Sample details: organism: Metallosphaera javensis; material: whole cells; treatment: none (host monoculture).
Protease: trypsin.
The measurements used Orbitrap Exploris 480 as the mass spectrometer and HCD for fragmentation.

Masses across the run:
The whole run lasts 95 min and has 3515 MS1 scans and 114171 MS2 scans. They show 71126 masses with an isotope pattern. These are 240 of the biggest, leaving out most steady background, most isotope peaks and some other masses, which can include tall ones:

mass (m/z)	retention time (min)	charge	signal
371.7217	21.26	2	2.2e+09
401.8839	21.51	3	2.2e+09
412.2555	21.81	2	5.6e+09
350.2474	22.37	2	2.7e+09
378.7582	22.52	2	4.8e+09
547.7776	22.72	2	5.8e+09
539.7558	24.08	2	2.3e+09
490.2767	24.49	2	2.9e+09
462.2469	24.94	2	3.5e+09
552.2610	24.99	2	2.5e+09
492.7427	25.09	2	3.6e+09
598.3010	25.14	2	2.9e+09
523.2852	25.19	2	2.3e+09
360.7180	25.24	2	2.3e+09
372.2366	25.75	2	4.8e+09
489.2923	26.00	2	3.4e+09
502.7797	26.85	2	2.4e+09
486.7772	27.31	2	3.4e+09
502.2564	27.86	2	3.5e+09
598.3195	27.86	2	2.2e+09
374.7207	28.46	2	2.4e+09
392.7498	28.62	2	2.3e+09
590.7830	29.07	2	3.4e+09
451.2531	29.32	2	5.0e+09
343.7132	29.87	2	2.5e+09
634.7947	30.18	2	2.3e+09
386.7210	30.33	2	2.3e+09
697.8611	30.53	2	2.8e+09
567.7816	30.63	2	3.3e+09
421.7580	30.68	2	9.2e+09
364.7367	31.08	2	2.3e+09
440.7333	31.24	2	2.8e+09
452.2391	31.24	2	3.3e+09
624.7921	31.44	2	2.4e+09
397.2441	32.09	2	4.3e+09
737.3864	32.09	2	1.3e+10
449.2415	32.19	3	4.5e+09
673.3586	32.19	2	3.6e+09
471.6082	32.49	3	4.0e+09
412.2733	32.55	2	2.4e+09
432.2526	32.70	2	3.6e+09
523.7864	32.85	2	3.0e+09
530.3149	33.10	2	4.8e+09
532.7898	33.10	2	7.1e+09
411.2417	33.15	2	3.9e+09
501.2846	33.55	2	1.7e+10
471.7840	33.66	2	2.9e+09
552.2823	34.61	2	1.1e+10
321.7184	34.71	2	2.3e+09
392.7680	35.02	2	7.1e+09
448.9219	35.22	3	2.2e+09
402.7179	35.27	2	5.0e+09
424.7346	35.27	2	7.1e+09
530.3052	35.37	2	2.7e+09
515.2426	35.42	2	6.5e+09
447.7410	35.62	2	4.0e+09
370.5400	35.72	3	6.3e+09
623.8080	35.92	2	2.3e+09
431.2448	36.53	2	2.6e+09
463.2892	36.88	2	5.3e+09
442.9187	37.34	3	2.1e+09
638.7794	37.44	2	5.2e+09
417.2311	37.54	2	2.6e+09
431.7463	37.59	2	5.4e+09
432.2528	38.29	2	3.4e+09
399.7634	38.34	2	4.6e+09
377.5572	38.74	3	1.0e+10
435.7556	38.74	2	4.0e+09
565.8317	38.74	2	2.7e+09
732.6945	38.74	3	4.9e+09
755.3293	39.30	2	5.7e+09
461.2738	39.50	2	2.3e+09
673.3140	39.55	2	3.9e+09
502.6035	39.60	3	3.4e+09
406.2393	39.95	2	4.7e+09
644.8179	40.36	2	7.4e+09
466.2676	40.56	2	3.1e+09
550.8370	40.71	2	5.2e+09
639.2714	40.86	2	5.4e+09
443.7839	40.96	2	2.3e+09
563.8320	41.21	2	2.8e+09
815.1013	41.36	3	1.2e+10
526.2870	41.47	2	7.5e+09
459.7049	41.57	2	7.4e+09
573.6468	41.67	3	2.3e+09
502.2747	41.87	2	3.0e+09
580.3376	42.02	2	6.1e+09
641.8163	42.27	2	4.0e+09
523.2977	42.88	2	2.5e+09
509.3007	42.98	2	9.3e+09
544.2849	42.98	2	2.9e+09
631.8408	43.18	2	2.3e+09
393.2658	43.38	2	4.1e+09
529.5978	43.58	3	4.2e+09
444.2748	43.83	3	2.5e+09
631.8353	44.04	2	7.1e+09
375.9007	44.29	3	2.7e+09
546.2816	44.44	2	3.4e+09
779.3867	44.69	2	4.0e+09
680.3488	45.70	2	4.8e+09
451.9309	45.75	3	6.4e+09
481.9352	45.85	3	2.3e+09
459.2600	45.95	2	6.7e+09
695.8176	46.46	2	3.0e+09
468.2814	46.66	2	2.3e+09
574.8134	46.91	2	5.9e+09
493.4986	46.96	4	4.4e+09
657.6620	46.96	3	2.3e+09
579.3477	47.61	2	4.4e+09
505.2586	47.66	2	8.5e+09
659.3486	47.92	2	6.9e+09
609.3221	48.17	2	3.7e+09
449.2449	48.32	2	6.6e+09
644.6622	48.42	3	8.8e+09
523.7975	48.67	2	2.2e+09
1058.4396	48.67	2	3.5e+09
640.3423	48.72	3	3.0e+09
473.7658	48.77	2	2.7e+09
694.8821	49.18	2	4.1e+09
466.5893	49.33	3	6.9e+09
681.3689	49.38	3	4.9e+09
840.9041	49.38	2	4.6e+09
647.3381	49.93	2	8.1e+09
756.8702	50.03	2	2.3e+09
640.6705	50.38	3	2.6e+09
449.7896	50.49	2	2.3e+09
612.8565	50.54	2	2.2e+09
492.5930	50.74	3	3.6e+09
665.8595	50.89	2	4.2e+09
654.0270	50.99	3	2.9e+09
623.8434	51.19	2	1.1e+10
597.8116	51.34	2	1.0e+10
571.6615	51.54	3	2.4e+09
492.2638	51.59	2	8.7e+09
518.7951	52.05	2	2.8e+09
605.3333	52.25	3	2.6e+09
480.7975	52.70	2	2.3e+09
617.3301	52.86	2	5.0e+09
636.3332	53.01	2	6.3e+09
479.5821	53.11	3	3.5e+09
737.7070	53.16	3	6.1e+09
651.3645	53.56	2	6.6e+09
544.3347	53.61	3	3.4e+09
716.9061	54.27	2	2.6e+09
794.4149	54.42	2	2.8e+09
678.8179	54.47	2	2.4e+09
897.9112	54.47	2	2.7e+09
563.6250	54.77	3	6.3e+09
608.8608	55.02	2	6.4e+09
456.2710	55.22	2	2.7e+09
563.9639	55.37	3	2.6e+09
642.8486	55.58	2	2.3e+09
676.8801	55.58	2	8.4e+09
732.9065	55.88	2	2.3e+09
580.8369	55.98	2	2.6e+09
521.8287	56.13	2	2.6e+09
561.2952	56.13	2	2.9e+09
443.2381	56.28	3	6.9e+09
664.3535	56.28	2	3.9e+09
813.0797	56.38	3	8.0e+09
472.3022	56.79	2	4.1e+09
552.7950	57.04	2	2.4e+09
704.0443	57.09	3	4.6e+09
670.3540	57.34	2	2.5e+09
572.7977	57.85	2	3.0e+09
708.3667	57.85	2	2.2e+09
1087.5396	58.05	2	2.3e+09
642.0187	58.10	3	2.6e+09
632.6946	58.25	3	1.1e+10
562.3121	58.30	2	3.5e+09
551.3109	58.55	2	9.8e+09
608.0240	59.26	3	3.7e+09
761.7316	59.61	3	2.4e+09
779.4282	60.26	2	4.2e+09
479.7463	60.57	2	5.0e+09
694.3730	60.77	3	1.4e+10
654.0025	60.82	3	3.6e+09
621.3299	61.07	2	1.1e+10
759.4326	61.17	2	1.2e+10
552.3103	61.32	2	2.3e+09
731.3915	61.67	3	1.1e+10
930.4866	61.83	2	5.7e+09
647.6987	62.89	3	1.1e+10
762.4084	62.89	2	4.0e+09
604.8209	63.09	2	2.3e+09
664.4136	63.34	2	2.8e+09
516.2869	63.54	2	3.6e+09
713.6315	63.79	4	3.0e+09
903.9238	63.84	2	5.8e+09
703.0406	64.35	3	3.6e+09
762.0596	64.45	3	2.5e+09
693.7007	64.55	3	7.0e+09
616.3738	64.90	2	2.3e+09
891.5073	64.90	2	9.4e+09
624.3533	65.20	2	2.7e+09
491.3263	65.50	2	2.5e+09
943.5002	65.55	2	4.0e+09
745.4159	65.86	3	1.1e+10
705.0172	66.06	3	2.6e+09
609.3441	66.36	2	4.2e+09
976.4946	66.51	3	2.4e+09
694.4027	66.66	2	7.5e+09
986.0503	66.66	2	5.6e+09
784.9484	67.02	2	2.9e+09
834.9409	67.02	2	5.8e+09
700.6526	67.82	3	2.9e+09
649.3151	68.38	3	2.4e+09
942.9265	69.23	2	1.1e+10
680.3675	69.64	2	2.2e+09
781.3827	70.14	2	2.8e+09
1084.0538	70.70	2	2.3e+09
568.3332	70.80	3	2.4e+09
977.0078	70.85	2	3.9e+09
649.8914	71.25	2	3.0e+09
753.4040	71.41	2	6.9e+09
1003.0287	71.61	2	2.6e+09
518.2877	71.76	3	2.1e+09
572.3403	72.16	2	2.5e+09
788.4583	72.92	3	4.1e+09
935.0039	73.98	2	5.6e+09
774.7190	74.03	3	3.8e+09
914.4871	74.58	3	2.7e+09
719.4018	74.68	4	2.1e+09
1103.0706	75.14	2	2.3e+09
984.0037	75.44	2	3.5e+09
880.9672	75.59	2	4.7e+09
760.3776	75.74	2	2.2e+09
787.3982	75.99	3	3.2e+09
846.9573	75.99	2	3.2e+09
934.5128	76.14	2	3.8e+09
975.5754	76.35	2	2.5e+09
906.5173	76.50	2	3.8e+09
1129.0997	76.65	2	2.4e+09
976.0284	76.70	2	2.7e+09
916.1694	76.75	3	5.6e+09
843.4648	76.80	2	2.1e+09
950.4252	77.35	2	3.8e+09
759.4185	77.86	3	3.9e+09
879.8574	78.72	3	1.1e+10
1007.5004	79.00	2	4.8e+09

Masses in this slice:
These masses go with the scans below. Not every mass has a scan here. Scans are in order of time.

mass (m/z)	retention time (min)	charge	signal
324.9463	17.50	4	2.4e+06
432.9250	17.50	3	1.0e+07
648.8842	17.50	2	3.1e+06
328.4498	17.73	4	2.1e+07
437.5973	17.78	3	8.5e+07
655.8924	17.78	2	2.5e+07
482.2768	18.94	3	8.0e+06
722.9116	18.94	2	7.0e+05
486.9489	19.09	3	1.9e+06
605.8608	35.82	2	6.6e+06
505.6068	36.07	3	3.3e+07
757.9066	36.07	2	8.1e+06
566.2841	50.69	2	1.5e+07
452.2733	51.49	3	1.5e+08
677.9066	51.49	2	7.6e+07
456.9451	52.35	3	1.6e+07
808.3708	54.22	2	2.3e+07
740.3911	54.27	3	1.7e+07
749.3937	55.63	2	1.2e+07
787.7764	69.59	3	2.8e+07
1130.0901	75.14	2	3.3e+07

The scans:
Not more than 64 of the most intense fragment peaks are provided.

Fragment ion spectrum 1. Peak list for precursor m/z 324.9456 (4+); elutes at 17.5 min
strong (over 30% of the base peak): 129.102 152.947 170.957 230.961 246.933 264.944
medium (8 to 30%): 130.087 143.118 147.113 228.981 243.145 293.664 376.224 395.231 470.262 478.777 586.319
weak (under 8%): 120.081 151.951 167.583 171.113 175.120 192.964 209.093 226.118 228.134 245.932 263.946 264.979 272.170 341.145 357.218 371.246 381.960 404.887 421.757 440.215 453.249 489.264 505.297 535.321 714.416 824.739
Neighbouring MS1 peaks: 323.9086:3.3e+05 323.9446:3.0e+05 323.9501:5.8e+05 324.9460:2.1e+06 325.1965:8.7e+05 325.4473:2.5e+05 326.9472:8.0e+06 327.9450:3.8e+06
Rank 1: IGGINKKPENVK
Estimated confidence: confident
Could also be: n/a
Explained peaks:
| m/z | ion |
|---|---|
| 129.102 | y1-H2O |
| 130.087 | y1-NH3 |
| 143.118 | a2 |
| 147.113 | y1 |
| 171.113 | b2 |
| 228.134 | b3 |
| 293.664 | y5 2+ |
| 341.145 | internal PEN |
| 357.218 | y9 3+ |
| 376.224 | y10 3+ |
| 395.231 | y11 3+ |
| 421.757 | y7 2+ |
| 440.215 | internal PENV |
| 470.262 | y8-NH3 2+ |
| 478.777 | y8 2+ |
| 489.264 | y4 |
| 535.321 | y9 2+ |
| 586.319 | y5 |
| 714.416 | y6 |

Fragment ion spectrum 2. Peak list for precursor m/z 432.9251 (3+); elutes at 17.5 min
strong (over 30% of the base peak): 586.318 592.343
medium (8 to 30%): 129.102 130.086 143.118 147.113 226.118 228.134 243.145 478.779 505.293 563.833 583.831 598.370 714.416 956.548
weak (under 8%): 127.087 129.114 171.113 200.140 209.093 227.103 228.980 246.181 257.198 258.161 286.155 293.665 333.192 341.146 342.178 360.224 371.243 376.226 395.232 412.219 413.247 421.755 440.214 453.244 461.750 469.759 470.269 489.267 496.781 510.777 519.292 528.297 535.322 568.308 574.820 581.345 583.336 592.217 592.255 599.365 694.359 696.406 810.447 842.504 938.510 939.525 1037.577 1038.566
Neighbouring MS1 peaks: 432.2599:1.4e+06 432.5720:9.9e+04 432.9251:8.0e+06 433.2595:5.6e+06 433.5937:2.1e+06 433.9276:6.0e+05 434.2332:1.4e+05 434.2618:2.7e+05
The same neutral mass as scan 1, at another charge and at about the same time. The peaks in common include scan 1's y5, y5 2+, y6, y7 2+, y8 2+, y9 2+, y10 3+ and y11 3+.
Rank 1: IGGINKKPENVK
Estimated confidence: confident
Could also be: n/a
Explained peaks:
| m/z | ion |
|---|---|
| 129.102 | y1-H2O |
| 130.086 | y1-NH3 |
| 143.118 | a2 |
| 147.113 | y1 |
| 171.113 | b2 |
| 200.140 | a3 |
| 209.093 | internal PE-H2O |
| 227.103 | internal PE |
| 228.134 | b3 |
| 243.145 | internal NK |
| 246.181 | y2 |
| 257.198 | internal KK |
| 293.665 | y5 2+ |
| 341.146 | internal PEN |
| 342.178 | internal GGIN |
| 360.224 | y3 |
| 371.243 | internal NKK |
| 376.226 | y10 3+ |
| 395.232 | y11 3+ |
| 413.247 | y7-NH3 2+ |
| 421.755 | y7 2+ |
| 440.214 | internal PENV |
| 470.269 | y8-NH3 2+ |
| 478.779 | y8 2+ |
| 489.267 | y4 |
| 535.322 | y9 2+ |
| 563.833 | y10 2+ |
| 568.308 | y5-H2O |
| 583.336 | y11-H2O 2+ |
| 583.831 | y11-NH3 2+ |
| 586.318 | y5 |
| 592.343 | y11 2+ |
| 696.406 | y6-H2O |
| 714.416 | y6 |
| 842.504 | y7 |
| 939.525 | y8-NH3 |
| 956.548 | y8 |

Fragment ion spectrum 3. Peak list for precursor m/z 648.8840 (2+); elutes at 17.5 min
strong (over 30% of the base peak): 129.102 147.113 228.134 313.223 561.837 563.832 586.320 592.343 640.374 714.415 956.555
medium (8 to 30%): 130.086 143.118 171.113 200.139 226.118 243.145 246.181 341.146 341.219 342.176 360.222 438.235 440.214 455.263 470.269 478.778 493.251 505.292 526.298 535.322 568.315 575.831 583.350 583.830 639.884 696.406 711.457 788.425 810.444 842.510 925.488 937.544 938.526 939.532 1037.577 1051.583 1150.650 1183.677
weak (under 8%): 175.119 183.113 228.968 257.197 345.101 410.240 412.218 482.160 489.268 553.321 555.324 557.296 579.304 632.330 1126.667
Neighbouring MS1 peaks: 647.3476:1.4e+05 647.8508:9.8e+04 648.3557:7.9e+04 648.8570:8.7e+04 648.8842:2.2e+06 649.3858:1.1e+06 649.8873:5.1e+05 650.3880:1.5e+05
Same neutral mass as scan 2, at another charge and at about the same time. The peaks in common include scan 2's y5, y6, y7, y8, y8 2+, y9 2+, y10 2+ and y11 2+.
Rank 1: IGGINKKPENVK
Estimated confidence: confident
Could also be: n/a
Explained peaks:
| m/z | ion |
|---|---|
| 129.102 | y1-H2O |
| 130.086 | y1-NH3 |
| 143.118 | a2 |
| 147.113 | y1 |
| 171.113 | b2 |
| 200.139 | a3 |
| 228.134 | b3 |
| 243.145 | internal NK |
| 246.181 | y2 |
| 257.197 | internal KK |
| 313.223 | a4 |
| 341.146 | internal PEN |
| 341.219 | b4 |
| 342.176 | internal GGIN |
| 360.222 | y3 |
| 438.235 | b5-NH3 |
| 440.214 | internal PENV |
| 455.263 | b5 |
| 470.269 | y8-NH3 2+ |
| 478.778 | y8 2+ |
| 489.268 | y4 |
| 526.298 | b10 2+ |
| 535.322 | y9 2+ |
| 555.324 | y10-NH3 2+ |
| 563.832 | y10 2+ |
| 568.315 | y5-H2O |
| 575.831 | b11 2+ |
| 583.350 | b6 |
| 583.830 | y11-NH3 2+ |
| 586.320 | y5 |
| 592.343 | y11 2+ |
| 639.884 | precursor-H2O 2+ |
| 640.374 | precursor-NH3 2+ |
| 696.406 | y6-H2O |
| 711.457 | b7 |
| 714.415 | y6 |
| 842.510 | y7 |
| 937.544 | b9 |
| 939.532 | y8-NH3 |
| 956.555 | y8 |
| 1051.583 | b10 |
| 1126.667 | y10 |
| 1150.650 | b11 |
| 1183.677 | y11 |

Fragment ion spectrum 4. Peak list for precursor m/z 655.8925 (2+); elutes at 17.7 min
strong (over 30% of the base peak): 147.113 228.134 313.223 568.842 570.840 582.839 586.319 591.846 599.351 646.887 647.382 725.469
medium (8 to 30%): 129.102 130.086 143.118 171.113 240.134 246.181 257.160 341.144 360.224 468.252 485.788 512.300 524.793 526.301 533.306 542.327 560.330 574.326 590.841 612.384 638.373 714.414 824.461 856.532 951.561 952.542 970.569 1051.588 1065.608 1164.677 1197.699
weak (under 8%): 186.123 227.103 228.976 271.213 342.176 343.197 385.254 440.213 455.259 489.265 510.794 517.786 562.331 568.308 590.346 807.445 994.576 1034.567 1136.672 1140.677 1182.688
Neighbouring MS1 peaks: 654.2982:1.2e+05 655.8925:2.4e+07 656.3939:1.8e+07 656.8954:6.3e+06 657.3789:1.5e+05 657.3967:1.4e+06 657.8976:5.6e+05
Against scan 2, this peptide measures about 14.02 Da heavier. The peaks in common include that scan's b2, b3, y1, y2, y3, y4, y5 and y6. Shifted by that mass, divided by the ion's charge: scan 2's y7 to 856.532, y8 to 970.569, y8 2+ to 485.788, y9 2+ to 542.327, y10 2+ to 570.840.
Rank 1: IGGINK(me)KPENVK
Estimated confidence: probable
Could also be: n/a
Explained peaks:
| m/z | ion |
|---|---|
| 129.102 | y1-H2O |
| 130.086 | y1-NH3 |
| 143.118 | a2 |
| 147.113 | y1 |
| 171.113 | b2 |
| 227.103 | internal PE |
| 228.134 | b3 |
| 246.181 | y2 |
| 257.160 | internal NK(me) |
| 271.213 | internal K(me)K |
| 341.144 | internal PEN |
| 342.176 | internal GGIN |
| 343.197 | y3-NH3 |
| 360.224 | y3 |
| 385.254 | internal NK(me)K |
| 440.213 | internal PENV |
| 455.259 | b5 |
| 485.788 | y8 2+ |
| 489.265 | y4 |
| 524.793 | b10-NH3 2+ |
| 533.306 | b10 2+ |
| 542.327 | y9 2+ |
| 562.331 | y10-NH3 2+ |
| 568.308 | y5-H2O |
| 570.840 | y10 2+ |
| 574.326 | b11-NH3 2+ |
| 582.839 | b11 2+ |
| 586.319 | y5 |
| 590.346 | y11-H2O 2+ |
| 590.841 | y11-NH3 2+ |
| 599.351 | y11 2+ |
| 646.887 | precursor-H2O 2+ |
| 647.382 | precursor-NH3 2+ |
| 714.414 | y6 |
| 725.469 | b7 |
| 856.532 | y7 |
| 951.561 | b9 |
| 970.569 | y8 |
| 1065.608 | b10 |
| 1136.672 | a11 |
| 1140.677 | y10 |
| 1164.677 | b11 |
| 1197.699 | y11 |

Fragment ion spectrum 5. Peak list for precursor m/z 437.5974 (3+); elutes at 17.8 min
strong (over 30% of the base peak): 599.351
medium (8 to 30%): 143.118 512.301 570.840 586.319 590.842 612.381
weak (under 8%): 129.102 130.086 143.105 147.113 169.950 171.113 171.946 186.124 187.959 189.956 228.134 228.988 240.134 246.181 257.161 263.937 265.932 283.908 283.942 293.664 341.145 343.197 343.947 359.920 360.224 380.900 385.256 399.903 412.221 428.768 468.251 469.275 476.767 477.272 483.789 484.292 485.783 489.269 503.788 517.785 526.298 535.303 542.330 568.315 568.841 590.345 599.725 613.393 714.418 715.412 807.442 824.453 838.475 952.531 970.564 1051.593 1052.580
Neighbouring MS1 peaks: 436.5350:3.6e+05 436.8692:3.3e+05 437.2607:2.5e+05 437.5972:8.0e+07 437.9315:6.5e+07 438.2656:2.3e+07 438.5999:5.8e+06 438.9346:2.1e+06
The same neutral mass as scan 4, in a different charge state and at about the same time. The peaks in common include scan 4's y4, y5, y6, y8, y8 2+, y9 2+, y10 2+ and y11 2+.
Rank 1: IGGINK(me)KPENVK
Estimated confidence: probable
Could also be: n/a
Explained peaks:
| m/z | ion |
|---|---|
| 129.102 | y1-H2O |
| 130.086 | y1-NH3 |
| 143.118 | a2 |
| 147.113 | y1 |
| 171.113 | b2 |
| 228.134 | b3 |
| 246.181 | y2 |
| 257.161 | internal NK(me) |
| 293.664 | y5 2+ |
| 341.145 | internal PEN |
| 343.197 | y3-NH3 |
| 360.224 | y3 |
| 385.256 | internal NK(me)K |
| 399.903 | y11 3+ |
| 428.768 | y7 2+ |
| 477.272 | y8-NH3 2+ |
| 485.783 | y8 2+ |
| 489.269 | y4 |
| 542.330 | y9 2+ |
| 568.315 | y5-H2O |
| 570.840 | y10 2+ |
| 586.319 | y5 |
| 590.345 | y11-H2O 2+ |
| 590.842 | y11-NH3 2+ |
| 599.351 | y11 2+ |
| 714.418 | y6 |
| 970.564 | y8 |

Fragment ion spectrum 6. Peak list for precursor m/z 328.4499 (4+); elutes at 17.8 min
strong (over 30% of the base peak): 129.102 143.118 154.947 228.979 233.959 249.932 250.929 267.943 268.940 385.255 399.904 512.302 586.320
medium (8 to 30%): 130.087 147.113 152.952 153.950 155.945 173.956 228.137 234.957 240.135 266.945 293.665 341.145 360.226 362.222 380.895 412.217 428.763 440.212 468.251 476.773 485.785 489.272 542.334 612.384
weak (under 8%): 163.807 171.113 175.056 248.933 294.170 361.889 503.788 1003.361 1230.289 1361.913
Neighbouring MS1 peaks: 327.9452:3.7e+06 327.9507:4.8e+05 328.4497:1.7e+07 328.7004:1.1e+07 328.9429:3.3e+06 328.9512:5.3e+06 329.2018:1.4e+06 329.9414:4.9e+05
Rank 1: IGGINK(me)KPENVK
Estimated confidence: possible
Could also be: IGGINKK(me)PENVK (possible)
Same sequence; the site is what is uncertain.
Explained peaks, taking the likeliest candidate:
| m/z | ion |
|---|---|
| 129.102 | y1-H2O |
| 130.087 | y1-NH3 |
| 143.118 | a2 |
| 147.113 | y1 |
| 171.113 | b2 |
| 228.137 | b3 |
| 293.665 | y5 2+ |
| 341.145 | internal PEN |
| 360.226 | y3 |
| 361.889 | y9 3+ |
| 380.895 | y10 3+ |
| 385.255 | internal NK(me)K |
| 399.904 | y11 3+ |
| 428.763 | y7 2+ |
| 440.212 | internal PENV |
| 485.785 | y8 2+ |
| 489.272 | y4 |
| 542.334 | y9 2+ |
| 586.320 | y5 |

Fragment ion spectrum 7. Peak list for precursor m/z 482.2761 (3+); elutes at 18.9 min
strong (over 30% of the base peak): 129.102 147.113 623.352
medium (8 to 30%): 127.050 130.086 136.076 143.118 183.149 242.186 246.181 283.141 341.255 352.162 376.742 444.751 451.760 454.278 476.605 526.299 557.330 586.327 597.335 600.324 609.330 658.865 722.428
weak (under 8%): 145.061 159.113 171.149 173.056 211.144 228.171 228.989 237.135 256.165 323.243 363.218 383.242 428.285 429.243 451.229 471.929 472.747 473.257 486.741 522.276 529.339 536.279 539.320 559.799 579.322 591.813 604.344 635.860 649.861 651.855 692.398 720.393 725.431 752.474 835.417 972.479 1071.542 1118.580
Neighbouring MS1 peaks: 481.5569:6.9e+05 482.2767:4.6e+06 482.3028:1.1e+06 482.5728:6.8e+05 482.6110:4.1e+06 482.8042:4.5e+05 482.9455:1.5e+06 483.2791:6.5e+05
Rank 1: KVLSEYKDVHVK
Estimated confidence: confident
Could also be: n/a
Explained peaks:
| m/z | ion |
|---|---|
| 129.102 | y1-H2O |
| 130.086 | y1-NH3 |
| 136.076 | imm(Y) |
| 147.113 | y1 |
| 211.144 | b2-NH3 |
| 228.171 | b2 |
| 237.135 | internal VH |
| 246.181 | y2 |
| 323.243 | b3-H2O |
| 341.255 | b3 |
| 352.162 | internal DVH |
| 363.218 | y6 2+ |
| 383.242 | y3 |
| 428.285 | b4 |
| 444.751 | y7 2+ |
| 451.229 | internal DVHV |
| 473.257 | b8-H2O 2+ |
| 476.605 | precursor-NH3 3+ |
| 539.320 | b5-H2O |
| 557.330 | b5 |
| 579.322 | y5-H2O |
| 591.813 | b10-NH3 2+ |
| 597.335 | y5 |
| 600.324 | b10 2+ |
| 609.330 | y10 2+ |
| 649.861 | b11 2+ |
| 658.865 | y11 2+ |
| 692.398 | a6 |
| 720.393 | b6 |
| 725.431 | y6 |

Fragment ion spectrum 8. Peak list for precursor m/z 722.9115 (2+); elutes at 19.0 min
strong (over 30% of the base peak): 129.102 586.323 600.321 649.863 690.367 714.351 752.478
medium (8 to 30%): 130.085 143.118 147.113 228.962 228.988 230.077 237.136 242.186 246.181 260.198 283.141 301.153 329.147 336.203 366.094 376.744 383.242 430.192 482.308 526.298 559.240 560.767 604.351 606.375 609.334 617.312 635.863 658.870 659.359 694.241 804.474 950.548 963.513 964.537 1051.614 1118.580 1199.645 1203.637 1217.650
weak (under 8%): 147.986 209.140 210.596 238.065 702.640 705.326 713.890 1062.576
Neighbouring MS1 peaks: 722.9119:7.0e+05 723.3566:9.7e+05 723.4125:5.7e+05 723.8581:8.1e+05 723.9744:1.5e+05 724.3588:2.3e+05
Same neutral mass as scan 7, at another charge and at about the same time. Recurring here: that scan's b10 2+, b11 2+, y1, y2, y3, y10 2+ and y11 2+.
Rank 1: KVLSEYKDVHVK
Estimated confidence: confident
Could also be: n/a
Explained peaks:
| m/z | ion |
|---|---|
| 129.102 | y1-H2O |
| 130.085 | y1-NH3 |
| 147.113 | y1 |
| 246.181 | y2 |
| 336.203 | internal VHV |
| 383.242 | y3 |
| 482.308 | y4 |
| 600.321 | b10 2+ |
| 609.334 | y10 2+ |
| 649.863 | b11 2+ |
| 658.870 | y11 2+ |
| 963.513 | b8 |
| 1062.576 | b9 |
| 1199.645 | b10 |
| 1217.650 | y10 |

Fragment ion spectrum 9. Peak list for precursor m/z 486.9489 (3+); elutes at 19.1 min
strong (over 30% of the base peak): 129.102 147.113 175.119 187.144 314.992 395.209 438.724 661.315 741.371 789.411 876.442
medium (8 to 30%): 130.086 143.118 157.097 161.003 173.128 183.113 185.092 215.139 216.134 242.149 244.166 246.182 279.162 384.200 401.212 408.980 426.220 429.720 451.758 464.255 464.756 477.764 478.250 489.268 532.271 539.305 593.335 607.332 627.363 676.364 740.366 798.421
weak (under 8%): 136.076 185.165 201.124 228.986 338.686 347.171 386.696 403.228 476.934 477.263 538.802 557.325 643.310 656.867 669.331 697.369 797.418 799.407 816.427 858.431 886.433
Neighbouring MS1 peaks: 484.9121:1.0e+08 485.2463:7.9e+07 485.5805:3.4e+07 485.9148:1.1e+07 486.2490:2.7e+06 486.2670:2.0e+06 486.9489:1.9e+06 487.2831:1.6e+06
Rank 1: KVLSEYK(me)DVHVK
Estimated confidence: unlikely
Could also be: KVLSEYKD(me)VHVK (unlikely)
Same sequence; the site is what is uncertain.
Explained peaks, taking the likeliest candidate:
| m/z | ion |
|---|---|
| 129.102 | y1-H2O |
| 130.086 | y1-NH3 |
| 136.076 | imm(Y) |
| 147.113 | y1 |
| 246.182 | y2 |
| 451.758 | y7 2+ |
| 489.268 | b8 2+ |
| 538.802 | b9 2+ |
| 557.325 | b5 |
| 607.332 | b10 2+ |
| 656.867 | b11 2+ |

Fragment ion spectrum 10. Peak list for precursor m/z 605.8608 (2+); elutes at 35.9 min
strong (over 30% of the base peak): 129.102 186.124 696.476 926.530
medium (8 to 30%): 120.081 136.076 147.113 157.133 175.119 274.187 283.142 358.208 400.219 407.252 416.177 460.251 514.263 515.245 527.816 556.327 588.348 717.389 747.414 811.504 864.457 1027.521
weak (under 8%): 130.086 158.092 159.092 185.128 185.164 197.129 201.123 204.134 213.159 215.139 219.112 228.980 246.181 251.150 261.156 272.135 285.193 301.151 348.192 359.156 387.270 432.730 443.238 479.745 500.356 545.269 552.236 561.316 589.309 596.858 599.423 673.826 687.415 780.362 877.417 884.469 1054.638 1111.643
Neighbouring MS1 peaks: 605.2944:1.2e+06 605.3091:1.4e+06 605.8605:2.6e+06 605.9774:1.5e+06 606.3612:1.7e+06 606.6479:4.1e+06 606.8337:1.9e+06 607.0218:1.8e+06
Rank 1: VGKDDPVLIVR
Estimated confidence: confident
Could also be: n/a
Explained peaks:
| m/z | ion |
|---|---|
| 129.102 | a2 |
| 158.092 | y1-NH3 |
| 175.119 | y1 |
| 185.164 | internal VL-CO |
| 186.124 | internal GK |
| 197.129 | internal PV |
| 213.159 | internal VL |
| 274.187 | y2 |
| 285.193 | b3 |
| 301.151 | internal GKD |
| 359.156 | internal KDD |
| 387.270 | y3 |
| 400.219 | b4 |
| 416.177 | internal GKDD |
| 500.356 | y4 |
| 515.245 | b5 |
| 527.816 | y9 2+ |
| 556.327 | y10 2+ |
| 596.858 | precursor-H2O 2+ |
| 599.423 | y5 |
| 696.476 | y6 |
| 811.504 | y7 |
| 926.530 | y8 |
| 1111.643 | y10 |

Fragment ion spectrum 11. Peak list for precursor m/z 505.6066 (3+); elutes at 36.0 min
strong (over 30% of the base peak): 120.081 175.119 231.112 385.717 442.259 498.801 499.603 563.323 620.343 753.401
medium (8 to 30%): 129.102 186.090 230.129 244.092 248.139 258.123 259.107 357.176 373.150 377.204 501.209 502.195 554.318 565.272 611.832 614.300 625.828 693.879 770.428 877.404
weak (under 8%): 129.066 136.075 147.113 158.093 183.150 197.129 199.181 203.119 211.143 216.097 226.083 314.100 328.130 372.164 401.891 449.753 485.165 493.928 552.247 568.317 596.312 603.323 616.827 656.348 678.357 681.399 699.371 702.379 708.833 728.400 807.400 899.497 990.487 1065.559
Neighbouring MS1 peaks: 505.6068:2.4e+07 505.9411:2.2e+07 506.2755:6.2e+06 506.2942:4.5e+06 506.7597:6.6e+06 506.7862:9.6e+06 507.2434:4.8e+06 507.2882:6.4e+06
Rank 1: QFNELIPNRVER
Estimated confidence: confident
Could also be: n/a
Explained peaks:
| m/z | ion |
|---|---|
| 120.081 | imm(F) |
| 158.093 | y1-NH3 |
| 175.119 | y1 |
| 183.150 | internal IP-CO |
| 211.143 | internal IP |
| 216.097 | internal NE-CO |
| 226.083 | internal NE-H2O |
| 244.092 | internal NE |
| 248.139 | a2 |
| 258.123 | b2-H2O |
| 259.107 | b2-NH3 |
| 357.176 | internal NEL |
| 372.164 | b3-H2O |
| 373.150 | b3-NH3 |
| 377.204 | y6-NH3 2+ |
| 385.717 | y6 2+ |
| 442.259 | y7 2+ |
| 498.801 | y8 2+ |
| 499.603 | precursor-H2O 3+ |
| 501.209 | b4-H2O |
| 502.195 | b4-NH3 |
| 554.318 | y9-H2O 2+ |
| 563.323 | y9 2+ |
| 596.312 | internal PNRVE |
| 611.832 | y10-NH3 2+ |
| 620.343 | y10 2+ |
| 656.348 | y5-NH3 |
| 693.879 | y11 2+ |
| 753.401 | y6-NH3 |
| 770.428 | y6 |

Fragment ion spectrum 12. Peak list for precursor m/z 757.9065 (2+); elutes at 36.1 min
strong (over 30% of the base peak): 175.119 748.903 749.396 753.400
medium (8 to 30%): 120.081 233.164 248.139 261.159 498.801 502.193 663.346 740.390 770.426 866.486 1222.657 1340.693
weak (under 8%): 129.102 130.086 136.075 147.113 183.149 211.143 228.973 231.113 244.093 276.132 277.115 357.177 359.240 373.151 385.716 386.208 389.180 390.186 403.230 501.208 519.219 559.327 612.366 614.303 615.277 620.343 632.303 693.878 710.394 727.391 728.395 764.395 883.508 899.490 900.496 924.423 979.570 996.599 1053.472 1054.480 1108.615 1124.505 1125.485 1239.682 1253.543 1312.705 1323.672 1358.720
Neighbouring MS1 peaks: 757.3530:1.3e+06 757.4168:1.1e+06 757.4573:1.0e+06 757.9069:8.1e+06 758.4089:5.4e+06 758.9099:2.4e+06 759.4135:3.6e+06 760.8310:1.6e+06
The same neutral mass as scan 11, in a different charge state and at about the same time. The peaks in common include scan 11's y1, y6, y6 2+, y8 2+, y10 2+ and y11 2+.
Rank 1: QFNELIPNRVER
Estimated confidence: confident
Could also be: n/a
Explained peaks:
| m/z | ion |
|---|---|
| 120.081 | imm(F) |
| 175.119 | y1 |
| 183.149 | internal IP-CO |
| 211.143 | internal IP |
| 244.093 | internal NE |
| 248.139 | a2 |
| 276.132 | b2 |
| 357.177 | internal NEL |
| 373.151 | b3-NH3 |
| 385.716 | y6 2+ |
| 403.230 | y3 |
| 498.801 | y8 2+ |
| 501.208 | b4-H2O |
| 502.193 | b4-NH3 |
| 519.219 | b4 |
| 559.327 | y4 |
| 615.277 | b5-NH3 |
| 620.343 | y10 2+ |
| 632.303 | b5 |
| 693.878 | y11 2+ |
| 748.903 | precursor-H2O 2+ |
| 749.396 | precursor-NH3 2+ |
| 753.400 | y6-NH3 |
| 770.426 | y6 |
| 866.486 | y7-NH3 |
| 883.508 | y7 |
| 979.570 | y8-NH3 |
| 996.599 | y8 |
| 1108.615 | y9-NH3 |
| 1222.657 | y10-NH3 |
| 1239.682 | y10 |
| 1312.705 | a11 |
| 1323.672 | b11-NH3 |
| 1340.693 | b11 |

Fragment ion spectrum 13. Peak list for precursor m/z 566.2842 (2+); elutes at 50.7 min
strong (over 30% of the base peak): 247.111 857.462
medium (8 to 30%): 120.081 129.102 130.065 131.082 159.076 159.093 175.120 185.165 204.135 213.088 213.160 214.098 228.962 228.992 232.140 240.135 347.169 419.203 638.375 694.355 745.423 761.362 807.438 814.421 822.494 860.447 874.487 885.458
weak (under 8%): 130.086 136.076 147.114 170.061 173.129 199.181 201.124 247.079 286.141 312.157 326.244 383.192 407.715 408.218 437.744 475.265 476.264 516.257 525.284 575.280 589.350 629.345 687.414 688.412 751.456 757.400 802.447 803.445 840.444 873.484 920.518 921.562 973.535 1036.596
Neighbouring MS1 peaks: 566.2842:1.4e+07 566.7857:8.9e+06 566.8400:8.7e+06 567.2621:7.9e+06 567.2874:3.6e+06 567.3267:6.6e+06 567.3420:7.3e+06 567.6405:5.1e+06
Rank 1: RFDPLQGAPM
Estimated confidence: confident
Could also be: n/a
Explained peaks:
| m/z | ion |
|---|---|
| 120.081 | imm(F) |
| 247.111 | y2 |
| 407.715 | b7 2+ |
| 408.218 | b7 2+ M+1 |
| 419.203 | b3 |
| 516.257 | b4 |
| 629.345 | b5 |
| 757.400 | b6 |
| 814.421 | b7 |
| 857.462 | a8 |
| 885.458 | b8 |

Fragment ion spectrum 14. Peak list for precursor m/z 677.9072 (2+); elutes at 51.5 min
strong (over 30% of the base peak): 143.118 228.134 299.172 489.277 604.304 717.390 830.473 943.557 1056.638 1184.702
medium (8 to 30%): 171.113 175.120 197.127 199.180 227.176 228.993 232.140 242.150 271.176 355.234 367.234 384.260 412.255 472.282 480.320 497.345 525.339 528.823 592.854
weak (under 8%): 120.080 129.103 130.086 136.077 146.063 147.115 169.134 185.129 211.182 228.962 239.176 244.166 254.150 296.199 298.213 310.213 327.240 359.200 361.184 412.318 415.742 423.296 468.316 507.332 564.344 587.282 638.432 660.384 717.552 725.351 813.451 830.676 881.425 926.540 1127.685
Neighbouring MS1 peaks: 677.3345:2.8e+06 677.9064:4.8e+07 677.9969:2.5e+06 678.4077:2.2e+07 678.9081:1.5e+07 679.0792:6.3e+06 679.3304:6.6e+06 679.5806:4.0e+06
Rank 1: no peptide assigned

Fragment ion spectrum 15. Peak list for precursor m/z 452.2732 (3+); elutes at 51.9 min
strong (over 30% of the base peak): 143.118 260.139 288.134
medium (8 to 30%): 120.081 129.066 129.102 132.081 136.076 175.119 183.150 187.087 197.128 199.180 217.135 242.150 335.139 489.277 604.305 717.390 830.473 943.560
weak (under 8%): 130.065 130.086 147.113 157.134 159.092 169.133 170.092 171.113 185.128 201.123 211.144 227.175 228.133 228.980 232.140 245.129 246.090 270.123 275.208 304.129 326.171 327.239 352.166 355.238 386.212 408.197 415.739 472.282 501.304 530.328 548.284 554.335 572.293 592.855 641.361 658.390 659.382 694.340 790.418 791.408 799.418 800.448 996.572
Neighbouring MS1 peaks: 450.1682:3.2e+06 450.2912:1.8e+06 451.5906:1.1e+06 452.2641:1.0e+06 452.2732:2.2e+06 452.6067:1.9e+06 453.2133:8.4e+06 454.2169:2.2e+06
Rank 1: no confident match

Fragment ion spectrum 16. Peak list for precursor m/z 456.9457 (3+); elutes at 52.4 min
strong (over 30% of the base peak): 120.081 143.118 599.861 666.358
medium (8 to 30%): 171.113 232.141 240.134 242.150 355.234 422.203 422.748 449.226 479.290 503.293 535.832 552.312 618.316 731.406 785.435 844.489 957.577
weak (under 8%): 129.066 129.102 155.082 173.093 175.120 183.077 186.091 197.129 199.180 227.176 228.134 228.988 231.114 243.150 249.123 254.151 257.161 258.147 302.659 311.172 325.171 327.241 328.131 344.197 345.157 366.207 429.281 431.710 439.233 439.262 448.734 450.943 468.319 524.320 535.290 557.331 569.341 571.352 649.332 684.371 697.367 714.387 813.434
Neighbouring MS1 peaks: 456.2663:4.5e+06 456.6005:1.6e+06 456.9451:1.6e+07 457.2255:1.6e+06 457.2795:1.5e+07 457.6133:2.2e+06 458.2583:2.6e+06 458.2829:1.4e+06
Rank 1: none found

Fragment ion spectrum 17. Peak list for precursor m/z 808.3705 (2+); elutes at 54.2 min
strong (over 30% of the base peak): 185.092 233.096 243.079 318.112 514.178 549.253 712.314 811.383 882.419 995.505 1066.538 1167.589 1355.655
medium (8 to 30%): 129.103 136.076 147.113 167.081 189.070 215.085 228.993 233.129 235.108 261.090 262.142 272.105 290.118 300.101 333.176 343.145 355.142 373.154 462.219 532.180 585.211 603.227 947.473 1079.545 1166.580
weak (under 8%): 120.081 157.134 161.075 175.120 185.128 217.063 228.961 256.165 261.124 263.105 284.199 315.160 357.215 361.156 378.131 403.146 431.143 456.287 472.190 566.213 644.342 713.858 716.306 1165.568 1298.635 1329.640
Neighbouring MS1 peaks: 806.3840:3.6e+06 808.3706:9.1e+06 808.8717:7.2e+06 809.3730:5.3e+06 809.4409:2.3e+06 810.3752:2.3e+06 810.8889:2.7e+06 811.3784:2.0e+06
Rank 1: EMGMTAIAVYSEADK
Estimated confidence: confident
Could also be: n/a
Explained peaks:
| m/z | ion |
|---|---|
| 129.103 | y1-H2O |
| 136.076 | imm(Y) |
| 147.113 | y1 |
| 157.134 | internal AI-CO |
| 161.075 | internal MG-CO |
| 185.128 | internal AI |
| 189.070 | internal MG |
| 233.096 | a2 |
| 243.079 | b2-H2O |
| 256.165 | internal AIA |
| 261.090 | b2 |
| 262.142 | y2 |
| 284.199 | internal IAV |
| 290.118 | a3 |
| 300.101 | b3-H2O |
| 318.112 | b3 |
| 333.176 | y3 |
| 357.215 | internal TAIA |
| 361.156 | internal GMTA |
| 403.146 | internal SEAD |
| 431.143 | b4-H2O |
| 462.219 | y4 |
| 549.253 | y5 |
| 603.227 | b6-H2O |
| 712.314 | y6 |
| 716.306 | b7-H2O |
| 811.383 | y7 |
| 882.419 | y8 |
| 995.505 | y9 |
| 1066.538 | y10 |
| 1167.589 | y11 |
| 1298.635 | y12 |
| 1355.655 | y13 |

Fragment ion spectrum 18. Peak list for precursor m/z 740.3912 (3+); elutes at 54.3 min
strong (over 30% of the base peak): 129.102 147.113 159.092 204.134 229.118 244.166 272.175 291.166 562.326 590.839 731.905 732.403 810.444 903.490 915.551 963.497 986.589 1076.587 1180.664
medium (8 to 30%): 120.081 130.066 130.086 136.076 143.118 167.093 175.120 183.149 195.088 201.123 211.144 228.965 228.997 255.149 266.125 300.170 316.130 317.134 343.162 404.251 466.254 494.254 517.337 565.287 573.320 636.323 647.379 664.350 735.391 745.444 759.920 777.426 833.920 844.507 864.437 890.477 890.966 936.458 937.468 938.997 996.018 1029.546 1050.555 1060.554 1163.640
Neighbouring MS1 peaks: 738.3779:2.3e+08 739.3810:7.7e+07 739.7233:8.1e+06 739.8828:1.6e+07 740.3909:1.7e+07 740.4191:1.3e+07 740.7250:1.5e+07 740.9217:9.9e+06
Rank 1: VENAWTTVFK(me)GQVQLNAGSR
Estimated confidence: unlikely
Could also be: n/a
Explained peaks:
| m/z | ion |
|---|---|
| 120.081 | imm(F) |
| 159.092 | imm(W) |
| 175.120 | y1 |
| 201.123 | a2 |
| 229.118 | b2 |
| 300.170 | y6-H2O 2+ |
| 343.162 | b3 |
| 664.350 | y18 3+ |
| 759.920 | y14 2+ |
| 810.444 | y15 2+ |
| 903.490 | y16 2+ |
| 938.997 | y17 2+ |
| 996.018 | y18 2+ |
| 1029.546 | y10 |
| 1060.554 | y19 2+ |

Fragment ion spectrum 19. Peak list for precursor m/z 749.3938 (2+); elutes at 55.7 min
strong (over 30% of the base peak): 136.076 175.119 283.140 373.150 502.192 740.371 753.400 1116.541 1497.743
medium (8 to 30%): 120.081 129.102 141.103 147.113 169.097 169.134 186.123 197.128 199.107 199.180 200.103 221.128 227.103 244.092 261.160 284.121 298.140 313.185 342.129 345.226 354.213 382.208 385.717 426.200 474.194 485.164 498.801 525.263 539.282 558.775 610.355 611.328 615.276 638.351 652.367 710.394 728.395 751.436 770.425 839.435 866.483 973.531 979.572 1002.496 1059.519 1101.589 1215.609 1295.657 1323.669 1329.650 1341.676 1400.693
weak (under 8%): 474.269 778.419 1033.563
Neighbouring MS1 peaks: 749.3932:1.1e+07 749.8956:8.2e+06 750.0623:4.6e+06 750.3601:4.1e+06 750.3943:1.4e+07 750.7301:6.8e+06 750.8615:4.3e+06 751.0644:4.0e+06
Against scan 11, the neutral mass is about 17.02 Da lighter. The peaks in common include that scan's y1, y6, y6 2+ and y8 2+.
Rank 1: (pyro)-QFNELIPNRVER
Estimated confidence: probable
Could also be: n/a
Explained peaks:
| m/z | ion |
|---|---|
| 120.081 | imm(F) |
| 175.119 | y1 |
| 373.150 | b3 |
| 385.717 | y6 2+ |
| 474.194 | a4 |
| 485.164 | b4-NH3 |
| 498.801 | y8 2+ |
| 502.192 | b4 |
| 539.282 | b9-H2O 2+ |
| 615.276 | b5 |
| 753.400 | y6-NH3 |
| 770.425 | y6 |
| 866.483 | y7-NH3 |
| 979.572 | y8-NH3 |
| 1323.669 | b11 |
Probable co-eluting peptide: VPEAQLIPANVGGYVEHEGIR/3 at m/z 750.06, with b2 197.128, y3 345.226, y4 474.269, b5 525.263, y5 611.328, b6 638.351, y6 740.371, b7 751.436, y7 839.435, y8 1002.496, b10 1033.563, y9 1059.519, y10 1116.541, y11 1215.609, y12 1329.650, y13 1400.693, y14 1497.743

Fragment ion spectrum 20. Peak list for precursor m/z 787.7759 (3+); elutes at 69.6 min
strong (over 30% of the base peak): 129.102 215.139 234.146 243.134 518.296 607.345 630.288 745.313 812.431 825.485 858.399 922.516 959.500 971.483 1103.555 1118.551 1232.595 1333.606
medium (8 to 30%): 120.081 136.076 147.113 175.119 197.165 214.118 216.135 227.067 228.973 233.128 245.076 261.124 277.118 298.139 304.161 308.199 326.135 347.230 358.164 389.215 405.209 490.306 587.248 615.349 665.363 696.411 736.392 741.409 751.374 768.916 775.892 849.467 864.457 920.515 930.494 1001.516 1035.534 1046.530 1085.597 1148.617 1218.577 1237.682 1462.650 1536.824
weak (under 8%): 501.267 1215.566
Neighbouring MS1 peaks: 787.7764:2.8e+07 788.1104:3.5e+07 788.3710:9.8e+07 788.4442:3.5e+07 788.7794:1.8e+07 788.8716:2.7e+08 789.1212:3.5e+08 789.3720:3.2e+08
Rank 1: unidentified

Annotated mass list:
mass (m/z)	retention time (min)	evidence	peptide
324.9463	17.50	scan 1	IGGINKKPENVK
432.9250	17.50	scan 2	IGGINKKPENVK
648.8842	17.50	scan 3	IGGINKKPENVK
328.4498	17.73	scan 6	IGGINK(me)KPENVK (site uncertain)
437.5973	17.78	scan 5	IGGINK(me)KPENVK
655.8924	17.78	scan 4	IGGINK(me)KPENVK
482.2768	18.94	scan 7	KVLSEYKDVHVK
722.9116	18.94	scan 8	KVLSEYKDVHVK
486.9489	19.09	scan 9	KVLSEYK(me)DVHVK (only a guess)
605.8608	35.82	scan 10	VGKDDPVLIVR
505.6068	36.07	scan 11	QFNELIPNRVER
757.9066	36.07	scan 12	QFNELIPNRVER
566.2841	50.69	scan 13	RFDPLQGAPM
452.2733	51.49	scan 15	not assigned
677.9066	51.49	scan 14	not assigned
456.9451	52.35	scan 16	not assigned
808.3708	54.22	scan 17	EMGMTAIAVYSEADK
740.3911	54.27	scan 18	VENAWTTVFK(me)GQVQLNAGSR (only a guess)
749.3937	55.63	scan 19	(pyro)-QFNELIPNRVER
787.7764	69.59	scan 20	not assigned
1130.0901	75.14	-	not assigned